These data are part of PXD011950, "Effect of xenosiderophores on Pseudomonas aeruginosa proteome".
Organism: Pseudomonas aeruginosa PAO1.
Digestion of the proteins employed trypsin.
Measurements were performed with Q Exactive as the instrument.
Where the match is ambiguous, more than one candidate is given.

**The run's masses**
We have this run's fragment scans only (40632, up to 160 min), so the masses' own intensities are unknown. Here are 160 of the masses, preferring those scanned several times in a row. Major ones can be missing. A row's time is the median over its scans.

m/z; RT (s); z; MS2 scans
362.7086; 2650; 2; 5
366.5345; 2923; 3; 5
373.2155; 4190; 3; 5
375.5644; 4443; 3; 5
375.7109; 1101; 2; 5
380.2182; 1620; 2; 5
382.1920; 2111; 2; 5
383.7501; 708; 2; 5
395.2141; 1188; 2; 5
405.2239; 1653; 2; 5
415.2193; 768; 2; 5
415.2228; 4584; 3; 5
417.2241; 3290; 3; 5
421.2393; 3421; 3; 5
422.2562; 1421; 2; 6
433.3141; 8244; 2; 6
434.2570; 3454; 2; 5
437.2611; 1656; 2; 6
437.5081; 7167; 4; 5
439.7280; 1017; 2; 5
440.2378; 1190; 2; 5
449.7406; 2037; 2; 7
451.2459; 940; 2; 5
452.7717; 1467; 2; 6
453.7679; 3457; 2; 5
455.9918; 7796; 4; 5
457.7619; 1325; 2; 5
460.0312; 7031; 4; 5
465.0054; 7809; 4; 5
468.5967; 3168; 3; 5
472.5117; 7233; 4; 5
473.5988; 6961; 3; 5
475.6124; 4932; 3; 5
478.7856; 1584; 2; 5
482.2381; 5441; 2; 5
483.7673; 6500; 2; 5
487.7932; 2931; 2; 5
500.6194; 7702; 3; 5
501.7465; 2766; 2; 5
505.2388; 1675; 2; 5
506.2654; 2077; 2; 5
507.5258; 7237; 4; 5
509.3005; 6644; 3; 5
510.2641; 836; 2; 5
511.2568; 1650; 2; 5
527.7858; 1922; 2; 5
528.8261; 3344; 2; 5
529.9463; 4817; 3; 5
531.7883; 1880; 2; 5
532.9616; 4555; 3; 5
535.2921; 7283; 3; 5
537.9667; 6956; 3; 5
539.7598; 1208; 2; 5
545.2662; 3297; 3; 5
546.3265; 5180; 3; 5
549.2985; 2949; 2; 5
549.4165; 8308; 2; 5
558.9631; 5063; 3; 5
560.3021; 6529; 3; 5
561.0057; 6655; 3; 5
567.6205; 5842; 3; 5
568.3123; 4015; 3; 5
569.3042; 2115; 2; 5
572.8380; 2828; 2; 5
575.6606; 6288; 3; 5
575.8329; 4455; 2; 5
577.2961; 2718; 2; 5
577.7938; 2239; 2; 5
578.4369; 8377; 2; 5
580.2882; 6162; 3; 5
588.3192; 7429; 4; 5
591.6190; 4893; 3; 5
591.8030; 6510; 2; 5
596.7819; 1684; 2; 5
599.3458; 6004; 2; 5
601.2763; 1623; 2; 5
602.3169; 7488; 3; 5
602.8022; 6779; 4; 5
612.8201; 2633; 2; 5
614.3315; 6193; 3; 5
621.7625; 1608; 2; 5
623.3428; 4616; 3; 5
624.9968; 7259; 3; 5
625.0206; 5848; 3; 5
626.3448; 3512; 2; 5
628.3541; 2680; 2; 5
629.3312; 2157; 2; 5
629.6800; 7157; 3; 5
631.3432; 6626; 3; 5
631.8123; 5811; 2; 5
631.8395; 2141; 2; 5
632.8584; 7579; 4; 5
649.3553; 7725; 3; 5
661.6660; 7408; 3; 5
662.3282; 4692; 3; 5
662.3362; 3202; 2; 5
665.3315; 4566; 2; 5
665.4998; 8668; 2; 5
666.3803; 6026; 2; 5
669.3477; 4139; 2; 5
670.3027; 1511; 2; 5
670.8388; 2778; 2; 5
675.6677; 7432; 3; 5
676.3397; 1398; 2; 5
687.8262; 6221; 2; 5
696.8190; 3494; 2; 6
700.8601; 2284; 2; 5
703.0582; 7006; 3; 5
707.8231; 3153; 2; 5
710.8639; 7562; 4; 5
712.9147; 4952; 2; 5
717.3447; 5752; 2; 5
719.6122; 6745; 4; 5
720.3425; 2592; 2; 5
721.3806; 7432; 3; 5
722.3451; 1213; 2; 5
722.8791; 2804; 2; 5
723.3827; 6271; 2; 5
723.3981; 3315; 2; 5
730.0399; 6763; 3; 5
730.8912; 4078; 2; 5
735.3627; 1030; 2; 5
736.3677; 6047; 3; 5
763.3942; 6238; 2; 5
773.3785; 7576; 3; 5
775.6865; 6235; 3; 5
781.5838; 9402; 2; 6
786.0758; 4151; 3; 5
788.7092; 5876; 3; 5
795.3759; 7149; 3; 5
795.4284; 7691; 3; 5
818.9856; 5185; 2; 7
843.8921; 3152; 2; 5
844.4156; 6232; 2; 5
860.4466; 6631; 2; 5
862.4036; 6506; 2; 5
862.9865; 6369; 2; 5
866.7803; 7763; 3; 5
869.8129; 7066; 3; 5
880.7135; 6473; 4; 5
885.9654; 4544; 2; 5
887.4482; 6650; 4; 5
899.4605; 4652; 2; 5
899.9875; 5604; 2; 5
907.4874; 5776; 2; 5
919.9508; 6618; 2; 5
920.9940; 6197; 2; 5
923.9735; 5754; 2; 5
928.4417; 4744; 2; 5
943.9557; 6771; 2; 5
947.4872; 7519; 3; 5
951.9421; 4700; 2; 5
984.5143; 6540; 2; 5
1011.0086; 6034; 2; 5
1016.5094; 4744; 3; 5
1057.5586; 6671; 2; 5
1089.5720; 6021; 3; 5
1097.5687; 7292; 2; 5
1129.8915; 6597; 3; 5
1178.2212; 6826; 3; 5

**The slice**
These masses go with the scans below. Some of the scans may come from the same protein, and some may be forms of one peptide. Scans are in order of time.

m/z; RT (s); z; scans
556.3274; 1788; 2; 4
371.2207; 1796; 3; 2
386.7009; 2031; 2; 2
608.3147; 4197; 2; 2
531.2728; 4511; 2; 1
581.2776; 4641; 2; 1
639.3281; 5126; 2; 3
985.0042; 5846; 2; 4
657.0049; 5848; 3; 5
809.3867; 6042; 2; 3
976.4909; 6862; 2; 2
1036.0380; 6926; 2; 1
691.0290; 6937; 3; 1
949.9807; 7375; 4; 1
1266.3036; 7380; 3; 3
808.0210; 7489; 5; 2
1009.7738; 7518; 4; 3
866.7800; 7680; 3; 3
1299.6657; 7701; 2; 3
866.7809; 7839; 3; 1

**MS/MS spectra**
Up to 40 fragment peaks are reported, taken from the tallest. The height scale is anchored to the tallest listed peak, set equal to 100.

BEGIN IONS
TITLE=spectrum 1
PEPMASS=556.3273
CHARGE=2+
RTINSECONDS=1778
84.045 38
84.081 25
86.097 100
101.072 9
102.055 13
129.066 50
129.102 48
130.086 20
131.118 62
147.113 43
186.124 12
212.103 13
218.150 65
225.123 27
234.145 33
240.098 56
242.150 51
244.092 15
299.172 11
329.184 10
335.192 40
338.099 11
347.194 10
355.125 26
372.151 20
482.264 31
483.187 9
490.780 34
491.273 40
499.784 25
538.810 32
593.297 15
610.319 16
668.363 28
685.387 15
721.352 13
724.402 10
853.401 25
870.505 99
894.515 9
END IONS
Top hit: LQGKQPLEAK
Match confidence: near certain, 99%
Peak identities: imm L/I 86.097; y8 870.505; y2 218.150; b2 242.150; y1-H2O 129.102; y1 147.113; y9-NH3(2+) 491.273; imm E-H2O 84.045; y9-H2O(2+) 490.780; y6-NH3 668.363; b2-NH3 225.123; imm K-NH3 84.081; y9(2+) 499.784; y1-NH3 130.086; y6 685.387; imm E 102.055; int(GK) 186.124; b3 299.172; y3 347.194; y3-H2O 329.184; imm Q 101.072

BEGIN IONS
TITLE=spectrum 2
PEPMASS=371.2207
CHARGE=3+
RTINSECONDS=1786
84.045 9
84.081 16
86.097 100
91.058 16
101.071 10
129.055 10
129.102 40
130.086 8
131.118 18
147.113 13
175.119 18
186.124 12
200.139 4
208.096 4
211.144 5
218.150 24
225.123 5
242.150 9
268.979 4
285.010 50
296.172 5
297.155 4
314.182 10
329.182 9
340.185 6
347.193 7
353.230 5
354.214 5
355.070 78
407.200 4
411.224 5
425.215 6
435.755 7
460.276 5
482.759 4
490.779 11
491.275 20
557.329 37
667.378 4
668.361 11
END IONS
Same neutral mass as scan 1, in a different charge state and at about the same time. Recurring here: scan 1's b2, y1, y2 and y3.
Top hit: LQGKQPLEAK
Match confidence: near certain, 99%
Peak identities: imm L/I 86.097; y1-H2O 129.102; y5 557.329; y2 218.150; y9-NH3(2+) 491.275; imm K-NH3 84.081; y1 147.113; int(GK) 186.124; y9-H2O(2+) 490.779; y6-NH3 668.361; int(QGK) 314.182; imm Q 101.071; imm E-H2O 84.045; b2 242.150; y3-H2O 329.182; y1-NH3 130.086; y3 347.193; y8(2+) 435.755; int(PLE) 340.185; b2-NH3 225.123; y4 460.276; int(PLEA) 411.224; int(KQP) 354.214; int(PL) 211.144; y6-H2O 667.378; y2-H2O 200.139

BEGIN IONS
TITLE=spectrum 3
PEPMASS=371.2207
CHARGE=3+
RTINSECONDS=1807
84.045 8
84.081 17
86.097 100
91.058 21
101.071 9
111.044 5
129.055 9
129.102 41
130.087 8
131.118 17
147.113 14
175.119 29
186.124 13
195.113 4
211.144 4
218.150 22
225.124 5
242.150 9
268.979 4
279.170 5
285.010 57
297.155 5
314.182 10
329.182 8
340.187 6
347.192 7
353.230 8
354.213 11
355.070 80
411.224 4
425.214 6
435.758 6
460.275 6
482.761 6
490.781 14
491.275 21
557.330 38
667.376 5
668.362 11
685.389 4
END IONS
Same precursor as scan 2 and at about the same time. The peaks in common include scan 2's b2, y1, y2, y3, y4, y5 and y8(2+).
Top hit: LQGKQPLEAK
Match confidence: near certain, 99%
Peak identities: imm L/I 86.097; y1-H2O 129.102; y5 557.330; y2 218.150; y9-NH3(2+) 491.275; imm K-NH3 84.081; y9-H2O(2+) 490.781; y1 147.113; int(GK) 186.124; y6-NH3 668.362; int(KQP) 354.213; int(QGK) 314.182; b2 242.150; imm Q 101.071; y3-H2O 329.182; imm E-H2O 84.045; y1-NH3 130.087; y3 347.192; y8(2+) 435.758; int(PLE) 340.187; y4 460.275; y6-H2O 667.376; y5(2+) 279.170; b2-NH3 225.124; int(PLEA) 411.224; int(PL) 211.144; y6 685.389

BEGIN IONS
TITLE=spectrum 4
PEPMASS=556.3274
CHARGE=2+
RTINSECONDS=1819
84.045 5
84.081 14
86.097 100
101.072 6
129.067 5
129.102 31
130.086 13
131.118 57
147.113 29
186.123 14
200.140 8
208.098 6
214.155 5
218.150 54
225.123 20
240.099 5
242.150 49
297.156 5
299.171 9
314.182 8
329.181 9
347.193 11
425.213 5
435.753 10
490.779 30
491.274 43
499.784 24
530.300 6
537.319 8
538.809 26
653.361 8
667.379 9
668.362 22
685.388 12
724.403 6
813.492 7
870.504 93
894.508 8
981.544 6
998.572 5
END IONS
Same neutral mass as scan 2, in a different charge state. Recurring here: scan 2's b2, y1, y2, y3 and y8(2+).
Top hit: LQGKQPLEAK
Match confidence: near certain, 99%
Peak identities: imm L/I 86.097; y8 870.504; y2 218.150; b2 242.150; y9-NH3(2+) 491.274; y1-H2O 129.102; y9-H2O(2+) 490.779; y1 147.113; y9(2+) 499.784; y6-NH3 668.362; b2-NH3 225.123; int(GK) 186.123; imm K-NH3 84.081; y1-NH3 130.086; y6 685.388; y3 347.193; y8(2+) 435.753; y3-H2O 329.181; b3 299.171; y6-H2O 667.379; b8 894.508; int(QGK) 314.182; b5-H2O 537.319; y2-H2O 200.140; y7 813.492; y9-NH3 981.544; imm Q 101.072; y9 998.572; imm E-H2O 84.045; a2 214.155

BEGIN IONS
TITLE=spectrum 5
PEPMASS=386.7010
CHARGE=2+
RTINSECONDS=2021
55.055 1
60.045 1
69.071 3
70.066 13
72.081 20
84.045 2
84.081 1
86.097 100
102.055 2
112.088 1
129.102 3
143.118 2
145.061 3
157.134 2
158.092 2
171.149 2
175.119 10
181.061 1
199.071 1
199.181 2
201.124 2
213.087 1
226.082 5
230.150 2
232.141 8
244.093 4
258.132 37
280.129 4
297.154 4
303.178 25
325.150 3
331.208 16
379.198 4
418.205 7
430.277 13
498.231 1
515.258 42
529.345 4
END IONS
Top hit: SGIPDGAR
Match confidence: very likely, 90%
Peak identities: imm L/I 86.097; y5 515.258; y5(2+) 258.132; y3 303.178; imm P 70.066; y1 175.119; y4 418.205; int(DGA) 244.093; b2 145.061; y1-NH3 158.092; a3 230.150; imm R-NH3 112.088; a1 60.045; int(PD) 213.087; y5-NH3 498.231

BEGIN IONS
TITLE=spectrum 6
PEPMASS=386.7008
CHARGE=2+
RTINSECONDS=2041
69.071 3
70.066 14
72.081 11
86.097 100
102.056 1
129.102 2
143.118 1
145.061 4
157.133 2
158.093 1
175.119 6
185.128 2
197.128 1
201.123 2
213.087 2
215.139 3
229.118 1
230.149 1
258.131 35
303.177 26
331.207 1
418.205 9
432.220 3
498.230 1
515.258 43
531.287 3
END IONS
The same precursor as scan 5 and at about the same time. Shared peaks include that scan's b2, y1, y3, y4, y5 and y5(2+).
Top hit: SGIPDGAR
Match confidence: very likely, 90%
Peak identities: imm L/I 86.097; y5 515.258; y5(2+) 258.131; y3 303.177; imm P 70.066; y4 418.205; y1 175.119; b2 145.061; int(PD) 213.087; y1-NH3 158.093; y5-NH3 498.230; a3 230.149

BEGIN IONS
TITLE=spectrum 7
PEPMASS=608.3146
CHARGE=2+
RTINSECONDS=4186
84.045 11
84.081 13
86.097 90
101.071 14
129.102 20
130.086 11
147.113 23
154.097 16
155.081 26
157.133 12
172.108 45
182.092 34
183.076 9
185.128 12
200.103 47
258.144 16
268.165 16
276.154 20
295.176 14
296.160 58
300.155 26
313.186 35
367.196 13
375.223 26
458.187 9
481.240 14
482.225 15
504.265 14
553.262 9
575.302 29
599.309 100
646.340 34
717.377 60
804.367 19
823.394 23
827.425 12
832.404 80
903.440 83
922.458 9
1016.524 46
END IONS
Top hit: QALADAAAEVEK
Match confidence: near certain, 99%
Peak identities: precursor-H2O(2+) 599.309; imm L/I 86.097; y9 903.440; y8 832.404; y7 717.377; b3-NH3 296.160; b2 200.103; y10 1016.524; a2 172.108; b3 313.186; b2-H2O 182.092; y6 646.340; y5 575.302; y3 375.223; int(LAD) 300.155; y1 147.113; b9-H2O 823.394; y2 276.154; y1-H2O 129.102; y2-H2O 258.144; b5-NH3 482.225; b5-H2O 481.240; a1 101.071; b3-H2O 295.176; y4 504.265; b4-NH3 367.196; imm K-NH3 84.081; int(AL-CO) 157.133; int(AL) 185.128; y1-NH3 130.086; imm E-H2O 84.045; b2-NH3 183.076; b10-H2O 922.458; b6-NH3 553.262

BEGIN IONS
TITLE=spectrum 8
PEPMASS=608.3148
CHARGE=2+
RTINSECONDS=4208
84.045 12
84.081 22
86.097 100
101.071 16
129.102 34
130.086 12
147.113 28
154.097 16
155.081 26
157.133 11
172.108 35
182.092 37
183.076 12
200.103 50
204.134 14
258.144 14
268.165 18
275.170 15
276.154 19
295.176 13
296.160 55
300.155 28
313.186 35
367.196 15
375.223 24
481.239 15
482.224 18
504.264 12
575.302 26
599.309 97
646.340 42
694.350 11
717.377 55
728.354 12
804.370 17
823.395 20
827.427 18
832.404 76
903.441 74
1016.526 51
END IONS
The same precursor as scan 7 and at about the same time. Shared peaks include that scan's y3, y4, y5, y6, y7, y8, y9 and y10.
Top hit: QALADAAAEVEK
Match confidence: near certain, 99%
Peak identities: imm L/I 86.097; precursor-H2O(2+) 599.309; y8 832.404; y9 903.441; b3-NH3 296.160; y7 717.377; y10 1016.526; b2 200.103; y6 646.340; b2-H2O 182.092; a2 172.108; b3 313.186; y1-H2O 129.102; y1 147.113; int(LAD) 300.155; y5 575.302; y3 375.223; imm K-NH3 84.081; b9-H2O 823.395; y2 276.154; b5-NH3 482.224; a1 101.071; b5-H2O 481.239; b4-NH3 367.196; y2-H2O 258.144; b3-H2O 295.176; y1-NH3 130.086; y4 504.264; imm E-H2O 84.045; b2-NH3 183.076; b8-H2O 694.350

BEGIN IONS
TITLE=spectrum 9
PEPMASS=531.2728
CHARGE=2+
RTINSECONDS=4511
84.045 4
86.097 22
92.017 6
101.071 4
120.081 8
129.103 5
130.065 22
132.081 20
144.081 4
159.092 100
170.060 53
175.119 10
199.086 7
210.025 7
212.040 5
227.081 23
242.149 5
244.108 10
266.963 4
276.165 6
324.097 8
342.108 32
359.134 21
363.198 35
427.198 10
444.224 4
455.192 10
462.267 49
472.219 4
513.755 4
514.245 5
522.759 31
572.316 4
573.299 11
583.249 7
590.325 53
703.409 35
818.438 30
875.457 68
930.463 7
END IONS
Top hit: WGDLQVSTR
Match confidence: near certain, 99%
Peak identities: imm W 159.092; y8 875.457; y5 590.325; y4 462.267; y3 363.198; y6 703.409; precursor-NH3(2+) 522.759; y7 818.438; imm L/I 86.097; b3 359.134; y5-NH3 573.299; y1 175.119; b2 244.108; b5-NH3 583.249; y2 276.165; int(LQ) 242.149; b4 472.219; a4 444.224; y5-H2O 572.316; imm Q 101.071; imm Q-NH3 84.045

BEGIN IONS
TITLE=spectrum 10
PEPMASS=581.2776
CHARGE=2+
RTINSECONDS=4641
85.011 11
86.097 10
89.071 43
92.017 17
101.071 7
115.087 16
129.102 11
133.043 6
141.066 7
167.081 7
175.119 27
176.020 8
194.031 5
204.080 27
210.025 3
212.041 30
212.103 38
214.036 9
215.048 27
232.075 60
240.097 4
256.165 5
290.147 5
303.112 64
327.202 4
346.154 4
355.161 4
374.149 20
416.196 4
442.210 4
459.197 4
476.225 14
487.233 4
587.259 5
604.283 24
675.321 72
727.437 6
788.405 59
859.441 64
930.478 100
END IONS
Top hit: AC(+57.02)AALAQWDR
Match confidence: near certain, 99%
Peak identities: y8 930.478; y5 675.321; y7 859.441; b3 303.112; b2 232.075; y6 788.405; a2 204.080; y1 175.119; y4 604.283; b4 374.149; y3 476.225; imm L/I 86.097; imm Q 101.071; imm C(cam) 133.043; y4-NH3 587.259; y2 290.147; int(AAL) 256.165; int(AALA) 327.202; a4 346.154; y3-NH3 459.197; b5 487.233; int(C(+57.02)AAL) 416.196

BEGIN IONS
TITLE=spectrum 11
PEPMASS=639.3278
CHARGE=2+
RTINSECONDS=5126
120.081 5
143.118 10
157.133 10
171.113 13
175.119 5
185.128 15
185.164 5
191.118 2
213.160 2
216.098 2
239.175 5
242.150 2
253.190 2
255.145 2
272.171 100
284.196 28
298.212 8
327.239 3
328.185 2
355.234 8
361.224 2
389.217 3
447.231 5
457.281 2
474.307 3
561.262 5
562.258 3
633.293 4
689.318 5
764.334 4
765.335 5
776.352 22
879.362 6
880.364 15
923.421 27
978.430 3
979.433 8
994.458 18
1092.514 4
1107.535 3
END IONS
Top hit: GLLAFSQSSDPR
Match confidence: near certain, 99%
Peak identities: y2 272.171; b3 284.196; y8 923.421; y7 776.352; y9 994.458; int(LA) 185.128; b2 171.113; a2 143.118; int(LA-CO) 157.133; b4 355.234; int(LLA) 298.212; y1 175.119; y6 689.318; y5 561.262; imm F 120.081; a4 327.239; y10 1107.535; y2-NH3 255.145; int(SQ) 216.098

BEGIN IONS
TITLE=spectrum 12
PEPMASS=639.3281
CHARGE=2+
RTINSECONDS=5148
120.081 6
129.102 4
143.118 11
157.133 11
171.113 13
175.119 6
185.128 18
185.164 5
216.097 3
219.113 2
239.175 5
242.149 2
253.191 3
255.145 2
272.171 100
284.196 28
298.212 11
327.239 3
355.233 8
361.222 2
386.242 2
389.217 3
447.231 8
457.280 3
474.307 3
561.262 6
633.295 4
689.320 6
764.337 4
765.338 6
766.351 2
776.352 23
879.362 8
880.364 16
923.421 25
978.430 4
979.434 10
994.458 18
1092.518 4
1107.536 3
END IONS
Same precursor as scan 11 and at about the same time. Shared peaks include that scan's y1, y2, y5, y6, y7, y8, y9 and y10.
Top hit: GLLAFSQSSDPR
Match confidence: near certain, 99%
Peak identities: y2 272.171; b3 284.196; y8 923.421; y7 776.352; int(LA) 185.128; y9 994.458; b2 171.113; a2 143.118; int(LA-CO) 157.133; int(LLA) 298.212; b4 355.233; y1 175.119; y5 561.262; imm F 120.081; y6 689.320; y10 1107.536; a4 327.239; int(SQ) 216.097; y2-NH3 255.145; int(AF) 219.113

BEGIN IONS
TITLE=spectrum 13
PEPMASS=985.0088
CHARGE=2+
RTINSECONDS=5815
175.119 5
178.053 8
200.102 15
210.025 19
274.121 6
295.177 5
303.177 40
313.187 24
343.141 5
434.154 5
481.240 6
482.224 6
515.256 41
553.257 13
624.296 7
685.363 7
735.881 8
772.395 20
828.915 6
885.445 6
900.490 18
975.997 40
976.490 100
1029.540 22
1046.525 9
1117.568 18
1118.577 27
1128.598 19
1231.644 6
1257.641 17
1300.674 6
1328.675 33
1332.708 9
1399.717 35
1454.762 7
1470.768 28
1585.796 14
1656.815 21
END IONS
Against scan 8, this peptide measures about 753.39 Da heavier. Recurring here: scan 8's b2 and b3. Moved by the same mass: that scan's y1 to 900.490 (y9 here), y2 to 1029.540 (y10 here), y3 to 1128.598 (y11 here), y4 to 1257.641 (y12 here), y5 to 1328.675 (y13 here).
Top hit: QALADAAAEVEKSGIPDGAR
Match confidence: very likely, 90%
Peak identities: precursor-NH3(2+) 976.490; y5 515.256; precursor-H2O(2+) 975.997; y3 303.177; y14 1399.717; y13 1328.675; y15 1470.768; b3 313.187; y10 1029.540; y17 1656.815; y8 772.395; y11 1128.598; y9 900.490; y12 1257.641; b2 200.102; y16 1585.796; b6-NH3 553.257; y15(2+) 735.881; b15 1454.762; y7 685.363; b7-NH3 624.296; b5-NH3 482.224; y18(2+) 885.445; y17(2+) 828.915; b5-H2O 481.240; y1 175.119; b3-H2O 295.177

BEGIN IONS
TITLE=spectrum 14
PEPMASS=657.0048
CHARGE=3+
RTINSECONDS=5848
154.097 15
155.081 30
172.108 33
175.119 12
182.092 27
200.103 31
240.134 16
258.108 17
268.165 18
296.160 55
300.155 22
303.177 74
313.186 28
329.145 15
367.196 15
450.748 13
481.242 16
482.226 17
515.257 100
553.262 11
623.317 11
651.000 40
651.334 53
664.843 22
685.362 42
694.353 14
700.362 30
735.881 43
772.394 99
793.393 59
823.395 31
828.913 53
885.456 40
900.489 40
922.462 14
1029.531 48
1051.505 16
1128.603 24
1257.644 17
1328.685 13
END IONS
The same neutral mass as scan 13, at another charge. Recurring here: scan 13's y9, y10, y11, y12, y13, y15(2+), y17(2+) and y18(2+).
Top hit: QALADAAAEVEKSGIPDGAR
Match confidence: near certain, 99%
Peak identities: y5 515.257; y8 772.394; y3 303.177; y16(2+) 793.393; b3-NH3 296.160; precursor-NH3(3+) 651.334; y17(2+) 828.913; y10 1029.531; y15(2+) 735.881; y7 685.362; precursor-H2O(3+) 651.000; y9 900.489; y18(2+) 885.456; a2 172.108; b2 200.103; b9-H2O 823.395; y14(2+) 700.362; b3 313.186; b2-H2O 182.092; y11 1128.603; y13(2+) 664.843; int(LAD) 300.155; int(GIP) 268.165; int(ADA) 258.108; y12 1257.644; b5-NH3 482.226; b11-H2O 1051.505; b5-H2O 481.242; int(ADAA) 329.145; b4-NH3 367.196; b10-H2O 922.462; b8-H2O 694.353; y13 1328.685; y9(2+) 450.748; y1 175.119; b6-NH3 553.262; b7-H2O 623.317

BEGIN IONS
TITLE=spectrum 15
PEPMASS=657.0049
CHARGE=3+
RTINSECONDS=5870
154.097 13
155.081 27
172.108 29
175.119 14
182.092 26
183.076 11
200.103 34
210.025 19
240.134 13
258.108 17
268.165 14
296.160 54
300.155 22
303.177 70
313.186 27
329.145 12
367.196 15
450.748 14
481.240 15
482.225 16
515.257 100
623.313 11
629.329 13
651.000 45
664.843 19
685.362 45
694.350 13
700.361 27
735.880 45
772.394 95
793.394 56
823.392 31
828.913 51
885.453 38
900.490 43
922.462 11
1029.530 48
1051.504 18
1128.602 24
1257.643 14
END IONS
Same precursor as scan 14 and at about the same time. Shared peaks include scan 14's y11, y12, y13(2+), y14(2+), y15(2+), y16(2+), y17(2+) and y18(2+).
Top hit: QALADAAAEVEKSGIPDGAR
Match confidence: near certain, 99%
Peak identities: y5 515.257; y8 772.394; y3 303.177; y16(2+) 793.394; b3-NH3 296.160; y17(2+) 828.913; y10 1029.530; y7 685.362; precursor-H2O(3+) 651.000; y15(2+) 735.880; y9 900.490; y18(2+) 885.453; b2 200.103; b9-H2O 823.392; a2 172.108; y14(2+) 700.361; b3 313.186; b2-H2O 182.092; y11 1128.602; int(LAD) 300.155; y13(2+) 664.843; b11-H2O 1051.504; int(ADA) 258.108; b5-NH3 482.225; b4-NH3 367.196; b5-H2O 481.240; y9(2+) 450.748; int(GIP) 268.165; y1 175.119; y12 1257.643; y12(2+) 629.329; b8-H2O 694.350; int(ADAA) 329.145; b2-NH3 183.076; b7-H2O 623.313; b10-H2O 922.462

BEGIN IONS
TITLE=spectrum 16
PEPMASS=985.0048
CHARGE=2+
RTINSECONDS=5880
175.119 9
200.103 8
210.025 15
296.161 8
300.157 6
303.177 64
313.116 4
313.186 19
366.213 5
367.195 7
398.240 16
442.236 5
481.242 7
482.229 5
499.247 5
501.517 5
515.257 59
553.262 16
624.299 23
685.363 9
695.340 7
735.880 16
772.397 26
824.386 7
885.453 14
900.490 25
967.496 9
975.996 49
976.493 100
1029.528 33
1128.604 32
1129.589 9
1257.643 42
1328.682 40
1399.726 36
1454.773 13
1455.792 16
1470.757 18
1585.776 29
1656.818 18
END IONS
Same neutral mass as scan 15, in a different charge state and at about the same time. Shared peaks include that scan's y7, y8, y9, y10, y11, y12, y15(2+) and y18(2+).
Top hit: QALADAAAEVEKSGIPDGAR
Match confidence: near certain, 99%
Peak identities: precursor-NH3(2+) 976.493; y3 303.177; y5 515.257; precursor-H2O(2+) 975.996; y12 1257.643; y13 1328.682; y14 1399.726; y10 1029.528; y11 1128.604; y16 1585.776; y8 772.397; y9 900.490; b7-NH3 624.299; b3 313.186; y17 1656.818; y15 1470.757; b6-NH3 553.262; y15(2+) 735.880; y18(2+) 885.453; y1 175.119; y7 685.363; b3-NH3 296.161; b2 200.103; b8-NH3 695.340; b5-H2O 481.242; b9-NH3 824.386; b4-NH3 367.195; int(LAD) 300.157; b5-NH3 482.229; b4-H2O 366.213; b5 499.247

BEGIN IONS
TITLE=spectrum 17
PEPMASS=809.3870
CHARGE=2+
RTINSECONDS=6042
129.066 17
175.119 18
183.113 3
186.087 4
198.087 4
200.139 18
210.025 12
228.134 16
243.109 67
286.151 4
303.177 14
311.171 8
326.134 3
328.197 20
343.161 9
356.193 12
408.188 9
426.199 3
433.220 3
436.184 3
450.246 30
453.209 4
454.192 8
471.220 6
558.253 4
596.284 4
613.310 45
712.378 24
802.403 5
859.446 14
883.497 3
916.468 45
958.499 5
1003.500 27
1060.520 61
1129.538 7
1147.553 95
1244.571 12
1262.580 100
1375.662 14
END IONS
Top hit: GANLDSGSGFVYFQR
Match confidence: near certain, 99%
Peak identities: y11 1262.580; y10 1147.553; b3 243.109; y9 1060.520; y7 916.468; y4 613.310; y3 450.246; y8 1003.500; y5 712.378; a4 328.197; int(NL-CO) 200.139; y1 175.119; b2 129.066; int(NL) 228.134; y6 859.446; y2 303.177; y12 1375.662; b4 356.193; y11-H2O 1244.571; int(NLD) 343.161; b5-NH3 454.192; y10-H2O 1129.538; b5 471.220; b6 558.253; y4-NH3 596.284; int(AN) 186.087; b5-H2O 453.209; y2-NH3 286.151; y3-NH3 433.220

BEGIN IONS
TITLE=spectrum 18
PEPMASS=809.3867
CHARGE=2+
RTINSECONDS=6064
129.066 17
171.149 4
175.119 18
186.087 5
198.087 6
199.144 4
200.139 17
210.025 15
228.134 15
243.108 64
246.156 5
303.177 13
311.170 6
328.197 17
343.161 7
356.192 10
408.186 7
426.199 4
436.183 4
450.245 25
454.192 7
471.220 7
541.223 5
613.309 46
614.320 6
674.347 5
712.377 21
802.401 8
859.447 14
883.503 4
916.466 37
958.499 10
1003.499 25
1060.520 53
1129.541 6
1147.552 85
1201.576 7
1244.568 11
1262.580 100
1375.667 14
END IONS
The same precursor as scan 17 and at about the same time. Recurring here: that scan's y5, y6, y7, y8, y9, y10, y11 and y12.
Top hit: GANLDSGSGFVYFQR
Match confidence: near certain, 99%
Peak identities: y11 1262.580; y10 1147.552; b3 243.108; y9 1060.520; y4 613.309; y7 916.466; y8 1003.499; y3 450.245; y5 712.377; y1 175.119; int(NL-CO) 200.139; a4 328.197; b2 129.066; int(NL) 228.134; y6 859.447; y12 1375.667; y2 303.177; y11-H2O 1244.568; b4 356.192; int(NLD) 343.161; b5-NH3 454.192; b5 471.220; y10-H2O 1129.541; b6-NH3 541.223; int(AN) 186.087
Looks chimeric with: VVINKENTTIIDGAGVQADIEAR [z=3] - b2 199.144; y2 246.156; y6 674.347; y7 802.401; y9 958.499; y12 1201.576

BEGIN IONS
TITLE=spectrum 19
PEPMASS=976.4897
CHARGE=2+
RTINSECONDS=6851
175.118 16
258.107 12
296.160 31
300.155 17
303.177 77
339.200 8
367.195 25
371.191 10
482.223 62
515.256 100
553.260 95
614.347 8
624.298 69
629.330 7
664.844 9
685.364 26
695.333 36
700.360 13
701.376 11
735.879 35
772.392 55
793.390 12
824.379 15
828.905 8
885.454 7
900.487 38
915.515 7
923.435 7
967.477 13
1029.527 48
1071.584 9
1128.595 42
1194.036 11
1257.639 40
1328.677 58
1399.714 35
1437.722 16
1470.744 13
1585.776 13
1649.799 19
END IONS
Relative to scan 14, the neutral mass is about 17.03 Da lighter. Shared peaks include that scan's y12, y13, y13(2+), y14(2+), y15(2+), y16(2+), y17(2+) and y18(2+). Moved by the same mass: scan 14's b3 to 296.160.
Top hit: (-17.03)-QALADAAAEVEKSGIPDGAR
Match confidence: near certain, 99%
Peak identities: y5 515.256; b6 553.260; y3 303.177; b7 624.298; b5 482.223; y13 1328.677; y8 772.392; y10 1029.527; y11 1128.595; y12 1257.639; y9 900.487; b8 695.333; y14 1399.714; y15(2+) 735.879; b3 296.160; y7 685.364; b4 367.195; b17 1649.799; int(LAD) 300.155; y1 175.118; b15 1437.722; b9 824.379; y16 1585.776; precursor-H2O(2+) 967.477; y15 1470.744; y14(2+) 700.360; y16(2+) 793.390; int(ADA) 258.107; int(ALAD) 371.191; y13(2+) 664.844; y17(2+) 828.905; a4 339.200; y18(2+) 885.454; y12(2+) 629.330

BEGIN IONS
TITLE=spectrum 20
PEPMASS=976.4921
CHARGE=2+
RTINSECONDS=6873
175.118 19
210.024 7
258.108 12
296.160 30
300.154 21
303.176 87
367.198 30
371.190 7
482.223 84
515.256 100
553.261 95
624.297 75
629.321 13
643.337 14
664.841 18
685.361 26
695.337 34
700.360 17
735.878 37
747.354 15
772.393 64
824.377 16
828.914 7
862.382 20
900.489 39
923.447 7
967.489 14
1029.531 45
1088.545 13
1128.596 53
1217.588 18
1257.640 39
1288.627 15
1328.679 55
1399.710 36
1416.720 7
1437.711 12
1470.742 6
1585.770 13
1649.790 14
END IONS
The same precursor as scan 19 and at about the same time. The peaks in common include that scan's y13, y13(2+), y14, y14(2+), y15, y15(2+), y16 and y17(2+).
Top hit: (-17.03)-QALADAAAEVEKSGIPDGAR
Match confidence: near certain, 99%
Peak identities: y5 515.256; b6 553.261; y3 303.176; b5 482.223; b7 624.297; y8 772.393; y13 1328.679; y11 1128.596; y10 1029.531; y9 900.489; y12 1257.640; y15(2+) 735.878; y14 1399.710; b8 695.337; b3 296.160; b4 367.198; y7 685.361; int(LAD) 300.154; y1 175.118; y13(2+) 664.841; y14(2+) 700.360; b9 824.377; precursor-H2O(2+) 967.489; b17 1649.790; y16 1585.770; y12(2+) 629.321; b15 1437.711; int(ADA) 258.108; int(ALAD) 371.190; b10 923.447; y17(2+) 828.914; y15 1470.742

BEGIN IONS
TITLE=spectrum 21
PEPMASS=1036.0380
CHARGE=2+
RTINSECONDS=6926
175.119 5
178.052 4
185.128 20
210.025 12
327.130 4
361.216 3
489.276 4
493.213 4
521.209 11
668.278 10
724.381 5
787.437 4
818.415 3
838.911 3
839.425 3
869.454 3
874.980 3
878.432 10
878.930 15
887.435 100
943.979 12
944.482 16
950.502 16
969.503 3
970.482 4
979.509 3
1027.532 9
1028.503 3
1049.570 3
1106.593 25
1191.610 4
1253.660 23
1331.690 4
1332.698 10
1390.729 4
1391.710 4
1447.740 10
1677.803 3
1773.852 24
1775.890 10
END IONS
Top hit: IAIPGGDGHFGVYNAIQSVR
Match confidence: near certain, 99%
Peak identities: y17(2+) 887.435; y10 1106.593; y17 1773.852; y11 1253.660; b2 185.128; y8 950.502; y18(2+)+i 944.482; y17-NH3(2+) 878.930; y18(2+) 943.979; int(PGGDGH) 521.209; y17-H2O(2+) 878.432; y13 1447.740; precursor-NH3(2+) 1027.532; y1 175.119; y13(2+) 724.381; y7 787.437; int(PGGD) 327.130; y12 1390.729; y4 489.276; y19-H2O(2+) 970.482; y16(2+) 838.911; y9 1049.570; y3 361.216; b9 818.415

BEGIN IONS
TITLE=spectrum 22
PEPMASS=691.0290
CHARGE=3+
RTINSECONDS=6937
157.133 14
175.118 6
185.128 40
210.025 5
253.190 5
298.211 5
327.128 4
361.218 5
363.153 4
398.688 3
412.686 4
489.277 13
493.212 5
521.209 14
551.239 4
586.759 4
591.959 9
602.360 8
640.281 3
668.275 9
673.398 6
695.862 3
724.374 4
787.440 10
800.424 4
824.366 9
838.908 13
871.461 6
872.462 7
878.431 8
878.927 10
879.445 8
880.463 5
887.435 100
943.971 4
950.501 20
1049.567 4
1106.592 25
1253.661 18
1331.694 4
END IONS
Same neutral mass as scan 21, at another charge and at about the same time. The peaks in common include that scan's y8, y9, y10, y11, y13(2+), y16(2+), y17(2+) and y18(2+).
Top hit: IAIPGGDGHFGVYNAIQSVR
Match confidence: near certain, 99%
Peak identities: y17(2+) 887.435; b2 185.128; y10 1106.592; y8 950.501; y11 1253.661; int(PGGDGH) 521.209; a2 157.133; y4 489.277; y16(2+) 838.908; y17-NH3(2+) 878.927; y7 787.440; y17(3+) 591.959; y5 602.360; y17-H2O(2+) 878.431; y6 673.398; y1 175.118; b3 298.211; y3 361.218; y13(2+) 724.374; int(PGGD) 327.128; y18(2+) 943.971; y9 1049.567; y12(2+) 695.862

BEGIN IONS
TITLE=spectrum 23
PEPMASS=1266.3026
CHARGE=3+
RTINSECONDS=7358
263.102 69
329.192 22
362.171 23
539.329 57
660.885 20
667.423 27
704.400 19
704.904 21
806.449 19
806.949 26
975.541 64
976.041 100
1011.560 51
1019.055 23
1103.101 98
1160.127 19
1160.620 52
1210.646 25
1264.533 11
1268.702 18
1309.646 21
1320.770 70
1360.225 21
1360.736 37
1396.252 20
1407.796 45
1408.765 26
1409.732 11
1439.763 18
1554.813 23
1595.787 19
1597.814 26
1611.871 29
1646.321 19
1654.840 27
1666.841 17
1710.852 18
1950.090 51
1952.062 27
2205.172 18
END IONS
Top hit: DFVQNSNDSAWLTNPASPLQGFSPLVSQEKPIGPR
Match confidence: very likely, 90%
Peak identities: y18(2+)+i 976.041; y21(2+) 1103.101; y12 1320.770; b2 263.102; y18(2+) 975.541; y5 539.329; y22(2+)+i 1160.620; y18 1950.090; y9 1011.560; y13 1407.796; y25(2+)+i 1360.736; y15 1611.871; y6 667.423; y15(2+)+i 806.949; y23(2+) 1210.646; y19(2+) 1019.055; b3 362.171; y3 329.192; y13(2+)+i 704.904; y25(2+) 1360.225; y12(2+) 660.885; y22(2+) 1160.127; y13(2+) 704.400; y15(2+) 806.449; y21 2205.172; b11 1264.533

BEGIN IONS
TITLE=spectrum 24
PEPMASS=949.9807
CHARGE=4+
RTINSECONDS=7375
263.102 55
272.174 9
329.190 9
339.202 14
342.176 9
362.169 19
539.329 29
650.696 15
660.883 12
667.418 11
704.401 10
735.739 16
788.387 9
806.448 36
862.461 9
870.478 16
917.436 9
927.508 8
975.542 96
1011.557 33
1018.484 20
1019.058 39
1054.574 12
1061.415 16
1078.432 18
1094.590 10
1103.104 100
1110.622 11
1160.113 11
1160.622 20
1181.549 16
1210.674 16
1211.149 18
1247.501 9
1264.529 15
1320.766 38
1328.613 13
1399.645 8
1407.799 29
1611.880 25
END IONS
Same neutral mass as scan 23, in a different charge state and at about the same time. The peaks in common include scan 23's y13, y13(2+), y15, y15(2+), y18(2+), y19(2+), y21(2+) and y22(2+).
Top hit: DFVQNSNDSAWLTNPASPLQGFSPLVSQEKPIGPR
Match confidence: near certain, 99%
Peak identities: y21(2+) 1103.104; y18(2+) 975.542; b2 263.102; y19(2+) 1019.058; y12 1320.766; y15(2+) 806.448; y9 1011.557; y5 539.329; y13 1407.799; y15 1611.880; y22(2+)+i 1160.622; b3 362.169; b10 1078.432; y21(3+) 735.739; b10-NH3 1061.415; y16(2+) 870.478; y18(3+) 650.696; b11 1264.529; int(PLQ) 339.202; y12(2+) 660.883; y20(2+) 1054.574; y6 667.418; y22(2+) 1160.113; y10 1110.622; y21-NH3(2+) 1094.590; y13(2+) 704.401; y2 272.174; b11-NH3 1247.501; y3 329.190; int(VQN) 342.176

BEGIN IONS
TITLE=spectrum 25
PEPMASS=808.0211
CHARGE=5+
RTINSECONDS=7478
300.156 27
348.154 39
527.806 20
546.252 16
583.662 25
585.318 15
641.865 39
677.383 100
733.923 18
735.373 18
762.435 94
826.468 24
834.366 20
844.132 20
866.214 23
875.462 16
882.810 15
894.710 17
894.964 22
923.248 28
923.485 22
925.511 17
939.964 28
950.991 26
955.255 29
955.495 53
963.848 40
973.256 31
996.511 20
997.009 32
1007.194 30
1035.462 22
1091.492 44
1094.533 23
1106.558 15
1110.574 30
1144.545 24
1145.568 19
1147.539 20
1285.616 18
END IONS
Top hit: FAELDGAWKEPFDAQRPLDTPQGIALDRPQVATQVR
Match confidence: very likely, 90%
Peak identities: y12(2+) 677.383; y14(2+) 762.435; y26(3+) 963.848; y11(2+) 641.865; b3 348.154; int(ALD) 300.156; y16(3+) 583.662; b20(2+) 1144.545; y15(2+) 826.468; y9(2+) 527.806; b10 1147.539; y23(3+) 844.132; b23(2+) 1285.616; y13(2+) 733.923; y17(2+) 925.511; y10(2+) 585.318

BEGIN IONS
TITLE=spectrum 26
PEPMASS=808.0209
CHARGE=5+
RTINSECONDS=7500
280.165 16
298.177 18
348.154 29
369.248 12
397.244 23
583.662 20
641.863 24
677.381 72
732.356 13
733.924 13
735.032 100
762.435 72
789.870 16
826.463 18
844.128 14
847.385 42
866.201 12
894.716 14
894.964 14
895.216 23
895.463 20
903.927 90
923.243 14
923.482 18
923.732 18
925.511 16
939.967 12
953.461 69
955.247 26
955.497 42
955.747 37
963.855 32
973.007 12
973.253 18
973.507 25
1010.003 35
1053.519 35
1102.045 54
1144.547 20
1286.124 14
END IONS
The same precursor as scan 25 and at about the same time. The peaks in common include that scan's y12(2+), y13(2+), y14(2+), y15(2+), y16(3+), y17(2+), y23(3+) and y26(3+).
Top hit: FAELDGAWKEPFDAQRPLDTPQGIALDRPQVATQVR
Match confidence: very likely, 90%
Peak identities: y14(2+) 762.435; y12(2+) 677.381; y26(3+) 963.855; b3 348.154; y11(2+) 641.863; b20(2+) 1144.547; y16(3+) 583.662; y15(2+) 826.463; y17(2+) 925.511; y23(3+) 844.128; y13(2+) 733.924

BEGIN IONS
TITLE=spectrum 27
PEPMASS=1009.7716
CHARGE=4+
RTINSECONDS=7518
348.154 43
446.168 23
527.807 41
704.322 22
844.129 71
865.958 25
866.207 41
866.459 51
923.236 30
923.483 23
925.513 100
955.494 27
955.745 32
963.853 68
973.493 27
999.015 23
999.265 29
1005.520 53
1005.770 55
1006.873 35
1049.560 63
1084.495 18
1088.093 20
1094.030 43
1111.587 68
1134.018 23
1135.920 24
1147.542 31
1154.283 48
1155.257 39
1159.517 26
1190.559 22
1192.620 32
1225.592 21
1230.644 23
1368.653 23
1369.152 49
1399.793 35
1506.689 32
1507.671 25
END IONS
The same neutral mass as scan 26, at another charge and at about the same time. Shared peaks include scan 26's b3, y17(2+), y23(3+) and y26(3+).
Top hit: FAELDGAWKEPFDAQRPLDTPQGIALDRPQVATQVR
Match confidence: very likely, 90%
Peak identities: y17(2+) 925.513; y23(3+) 844.129; y26(3+) 963.853; y29(3+) 1111.587; y28(3+) 1049.560; precursor-NH3(4+)+i 1005.770; precursor-NH3(4+) 1005.520; b25-NH3(2+) 1369.152; y31(3+) 1154.283; b19(2+) 1094.030; b3 348.154; y9(2+) 527.807; y27(3+) 1006.873; b13 1506.689; y32(3+) 1192.620; b10 1147.542; b25-H2O(2+) 1368.653; b7 704.322; y20(2+) 1088.093

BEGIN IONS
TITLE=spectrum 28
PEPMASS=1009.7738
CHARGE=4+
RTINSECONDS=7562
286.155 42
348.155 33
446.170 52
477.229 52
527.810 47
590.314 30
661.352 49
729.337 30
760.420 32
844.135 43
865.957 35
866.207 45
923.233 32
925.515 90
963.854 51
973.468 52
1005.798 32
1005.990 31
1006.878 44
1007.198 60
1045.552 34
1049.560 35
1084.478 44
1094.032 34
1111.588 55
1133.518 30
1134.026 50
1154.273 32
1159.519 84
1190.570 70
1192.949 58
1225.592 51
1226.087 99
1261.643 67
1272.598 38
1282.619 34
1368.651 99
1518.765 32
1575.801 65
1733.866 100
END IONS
Same neutral mass as scan 26, at another charge. Shared peaks include scan 26's b3, y17(2+), y23(3+) and y26(3+).
Top hit: FAELDGAWKEPFDAQRPLDTPQGIALDRPQVATQVR
Match confidence: very likely, 90%
Peak identities: y17(2+) 925.515; y29(3+) 1111.588; y26(3+) 963.854; y9(2+) 527.810; y23(3+) 844.135; y28(3+) 1049.560; b19(2+) 1094.032; b3 348.155; y31(3+) 1154.273

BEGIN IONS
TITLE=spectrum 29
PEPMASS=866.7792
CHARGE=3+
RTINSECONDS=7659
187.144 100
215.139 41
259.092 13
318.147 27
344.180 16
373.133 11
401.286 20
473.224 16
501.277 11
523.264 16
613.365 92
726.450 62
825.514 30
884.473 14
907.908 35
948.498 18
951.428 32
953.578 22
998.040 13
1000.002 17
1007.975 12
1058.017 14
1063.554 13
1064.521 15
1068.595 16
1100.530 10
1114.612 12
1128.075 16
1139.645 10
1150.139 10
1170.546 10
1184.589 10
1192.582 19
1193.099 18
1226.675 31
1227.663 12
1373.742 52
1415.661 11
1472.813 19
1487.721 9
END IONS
Top hit: TLEEMVTANHVFSADQVLPDLLR
Match confidence: near certain, 99%
Peak identities: a2 187.144; y5 613.365; y6 726.450; y12 1373.742; b2 215.139; y11 1226.675; y7 825.514; y8 953.578; y3 401.286; y21(2+) 1192.582; y13 1472.813; y17(2+) 948.498; y20(2+) 1128.075; y9 1068.595; b4 473.224; b3 344.180; y18(2+) 998.040; int(EE) 259.092; y19(2+) 1063.554; y10 1139.645

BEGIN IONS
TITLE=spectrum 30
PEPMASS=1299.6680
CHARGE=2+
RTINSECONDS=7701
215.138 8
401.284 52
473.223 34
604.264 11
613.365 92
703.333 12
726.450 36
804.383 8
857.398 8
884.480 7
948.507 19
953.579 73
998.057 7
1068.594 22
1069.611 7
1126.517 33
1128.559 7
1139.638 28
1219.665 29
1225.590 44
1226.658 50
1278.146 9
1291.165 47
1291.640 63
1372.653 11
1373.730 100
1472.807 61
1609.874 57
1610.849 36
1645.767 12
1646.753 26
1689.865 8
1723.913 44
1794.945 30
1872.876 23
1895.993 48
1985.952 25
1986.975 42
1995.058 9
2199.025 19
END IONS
The same neutral mass as scan 29, at another charge. Shared peaks include that scan's y6, y8, y9, y10, y11, y12, y13 and y17(2+).
Top hit: TLEEMVTANHVFSADQVLPDLLR
Match confidence: near certain, 99%
Peak identities: y12 1373.730; y5 613.365; y8 953.579; y13 1472.807; y14 1609.874; y3 401.284; y11 1226.658; y17 1895.993; precursor-NH3(2+) 1291.165; b11 1225.590; y15 1723.913; y6 726.450; b4 473.223; b10 1126.517; y16 1794.945; y10 1139.638; b18 1985.952; b17 1872.876; y9 1068.594; y17(2+) 948.507; b15 1645.767; b6 703.333; b5 604.264; b12 1372.653; y18 1995.058; b2 215.138; b7 804.383; b8-H2O 857.398

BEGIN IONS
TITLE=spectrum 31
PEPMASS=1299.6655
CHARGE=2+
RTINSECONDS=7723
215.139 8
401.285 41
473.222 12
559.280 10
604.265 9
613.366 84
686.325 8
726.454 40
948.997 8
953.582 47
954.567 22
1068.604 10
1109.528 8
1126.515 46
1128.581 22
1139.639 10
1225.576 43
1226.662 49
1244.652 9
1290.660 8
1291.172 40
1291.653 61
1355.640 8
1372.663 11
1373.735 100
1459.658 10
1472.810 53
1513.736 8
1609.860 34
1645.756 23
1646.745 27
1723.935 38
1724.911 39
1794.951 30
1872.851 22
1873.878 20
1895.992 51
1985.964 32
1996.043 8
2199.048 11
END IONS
The same neutral mass as scan 29, in a different charge state. Recurring here: scan 29's y5, y6, y8, y9, y10, y11, y12 and y13.
Top hit: TLEEMVTANHVFSADQVLPDLLR
Match confidence: near certain, 99%
Peak identities: y12 1373.735; y5 613.366; y13 1472.810; y17 1895.992; y11 1226.662; y8 953.582; b10 1126.515; b11 1225.576; y3 401.285; precursor-NH3(2+) 1291.172; y6 726.454; y15 1723.935; y14 1609.860; b18 1985.964; y16 1794.951; b15 1645.756; b17 1872.851; b4 473.222; b12 1372.663; y10 1139.639; y9 1068.604; b5 604.265; precursor-H2O(2+) 1290.660; b12-NH3 1355.640; b2 215.139

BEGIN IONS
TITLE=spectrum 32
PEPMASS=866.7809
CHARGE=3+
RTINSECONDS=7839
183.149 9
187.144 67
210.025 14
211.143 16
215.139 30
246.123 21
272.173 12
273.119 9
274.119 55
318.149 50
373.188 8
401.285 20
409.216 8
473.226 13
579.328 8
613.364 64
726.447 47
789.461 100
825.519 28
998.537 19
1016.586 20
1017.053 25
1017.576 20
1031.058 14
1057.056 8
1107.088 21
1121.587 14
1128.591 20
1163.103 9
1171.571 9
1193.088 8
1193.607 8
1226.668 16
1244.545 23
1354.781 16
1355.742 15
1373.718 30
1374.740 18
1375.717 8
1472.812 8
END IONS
Same neutral mass as scan 30, in a different charge state, but 2 min later. Shared peaks include that scan's b2, b4, y3, y5, y6, y11, y12 and y13.
Top hit: TLEEMVTANHVFSADQVLPDLLR
Match confidence: very likely, 90%
Peak identities: a2 187.144; y5 613.364; y6 726.447; y12 1373.718; b2 215.139; y7 825.519; y3 401.285; y11 1226.668; y12-H2O 1355.742; b4 473.226; y13 1472.812

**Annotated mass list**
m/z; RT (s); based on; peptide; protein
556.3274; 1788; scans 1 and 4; LQGKQPLEAK; pvdQ
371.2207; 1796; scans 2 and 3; LQGKQPLEAK; pvdQ
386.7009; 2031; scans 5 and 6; SGIPDGAR; pvdQ
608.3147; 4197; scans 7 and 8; QALADAAAEVEK; pvdQ
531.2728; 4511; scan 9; WGDLQVSTR; pvdQ
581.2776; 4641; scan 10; AC(+57.02)AALAQWDR; pvdQ
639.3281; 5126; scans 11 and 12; GLLAFSQSSDPR; pvdQ
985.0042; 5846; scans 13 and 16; QALADAAAEVEKSGIPDGAR; pvdQ
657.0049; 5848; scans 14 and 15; QALADAAAEVEKSGIPDGAR; pvdQ
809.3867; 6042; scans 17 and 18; GANLDSGSGFVYFQR; pvdQ
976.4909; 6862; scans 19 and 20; (-17.03)-QALADAAAEVEKSGIPDGAR; pvdQ
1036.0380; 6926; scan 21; IAIPGGDGHFGVYNAIQSVR; pvdQ
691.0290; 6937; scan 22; IAIPGGDGHFGVYNAIQSVR; pvdQ
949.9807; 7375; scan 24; DFVQNSNDSAWLTNPASPLQGFSPLVSQEKPIGPR; pvdQ
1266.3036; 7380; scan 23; DFVQNSNDSAWLTNPASPLQGFSPLVSQEKPIGPR; pvdQ
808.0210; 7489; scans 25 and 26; FAELDGAWKEPFDAQRPLDTPQGIALDRPQVATQVR; pvdQ
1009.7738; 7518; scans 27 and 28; FAELDGAWKEPFDAQRPLDTPQGIALDRPQVATQVR; pvdQ
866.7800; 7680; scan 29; TLEEMVTANHVFSADQVLPDLLR; pvdQ
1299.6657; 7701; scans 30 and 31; TLEEMVTANHVFSADQVLPDLLR; pvdQ
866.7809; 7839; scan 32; TLEEMVTANHVFSADQVLPDLLR; pvdQ

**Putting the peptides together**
- Scans 1, 2, 3, 4, 5, 6, 7, 8, 9, 10, 11, 12, 13, 14, 15, 16, 17, 18, 19, 20, 21, 22, 23, 24, 25, 26, 27, 28, 29, 30, 31 and 32: 12 peptides of Acyl-homoserine lactone acylase PvdQ (pvdQ, Q9I194). These scans cover residues 479-513, 521-553, 567-591, 596-660, 665-684 and 712-723 of its 762 residues.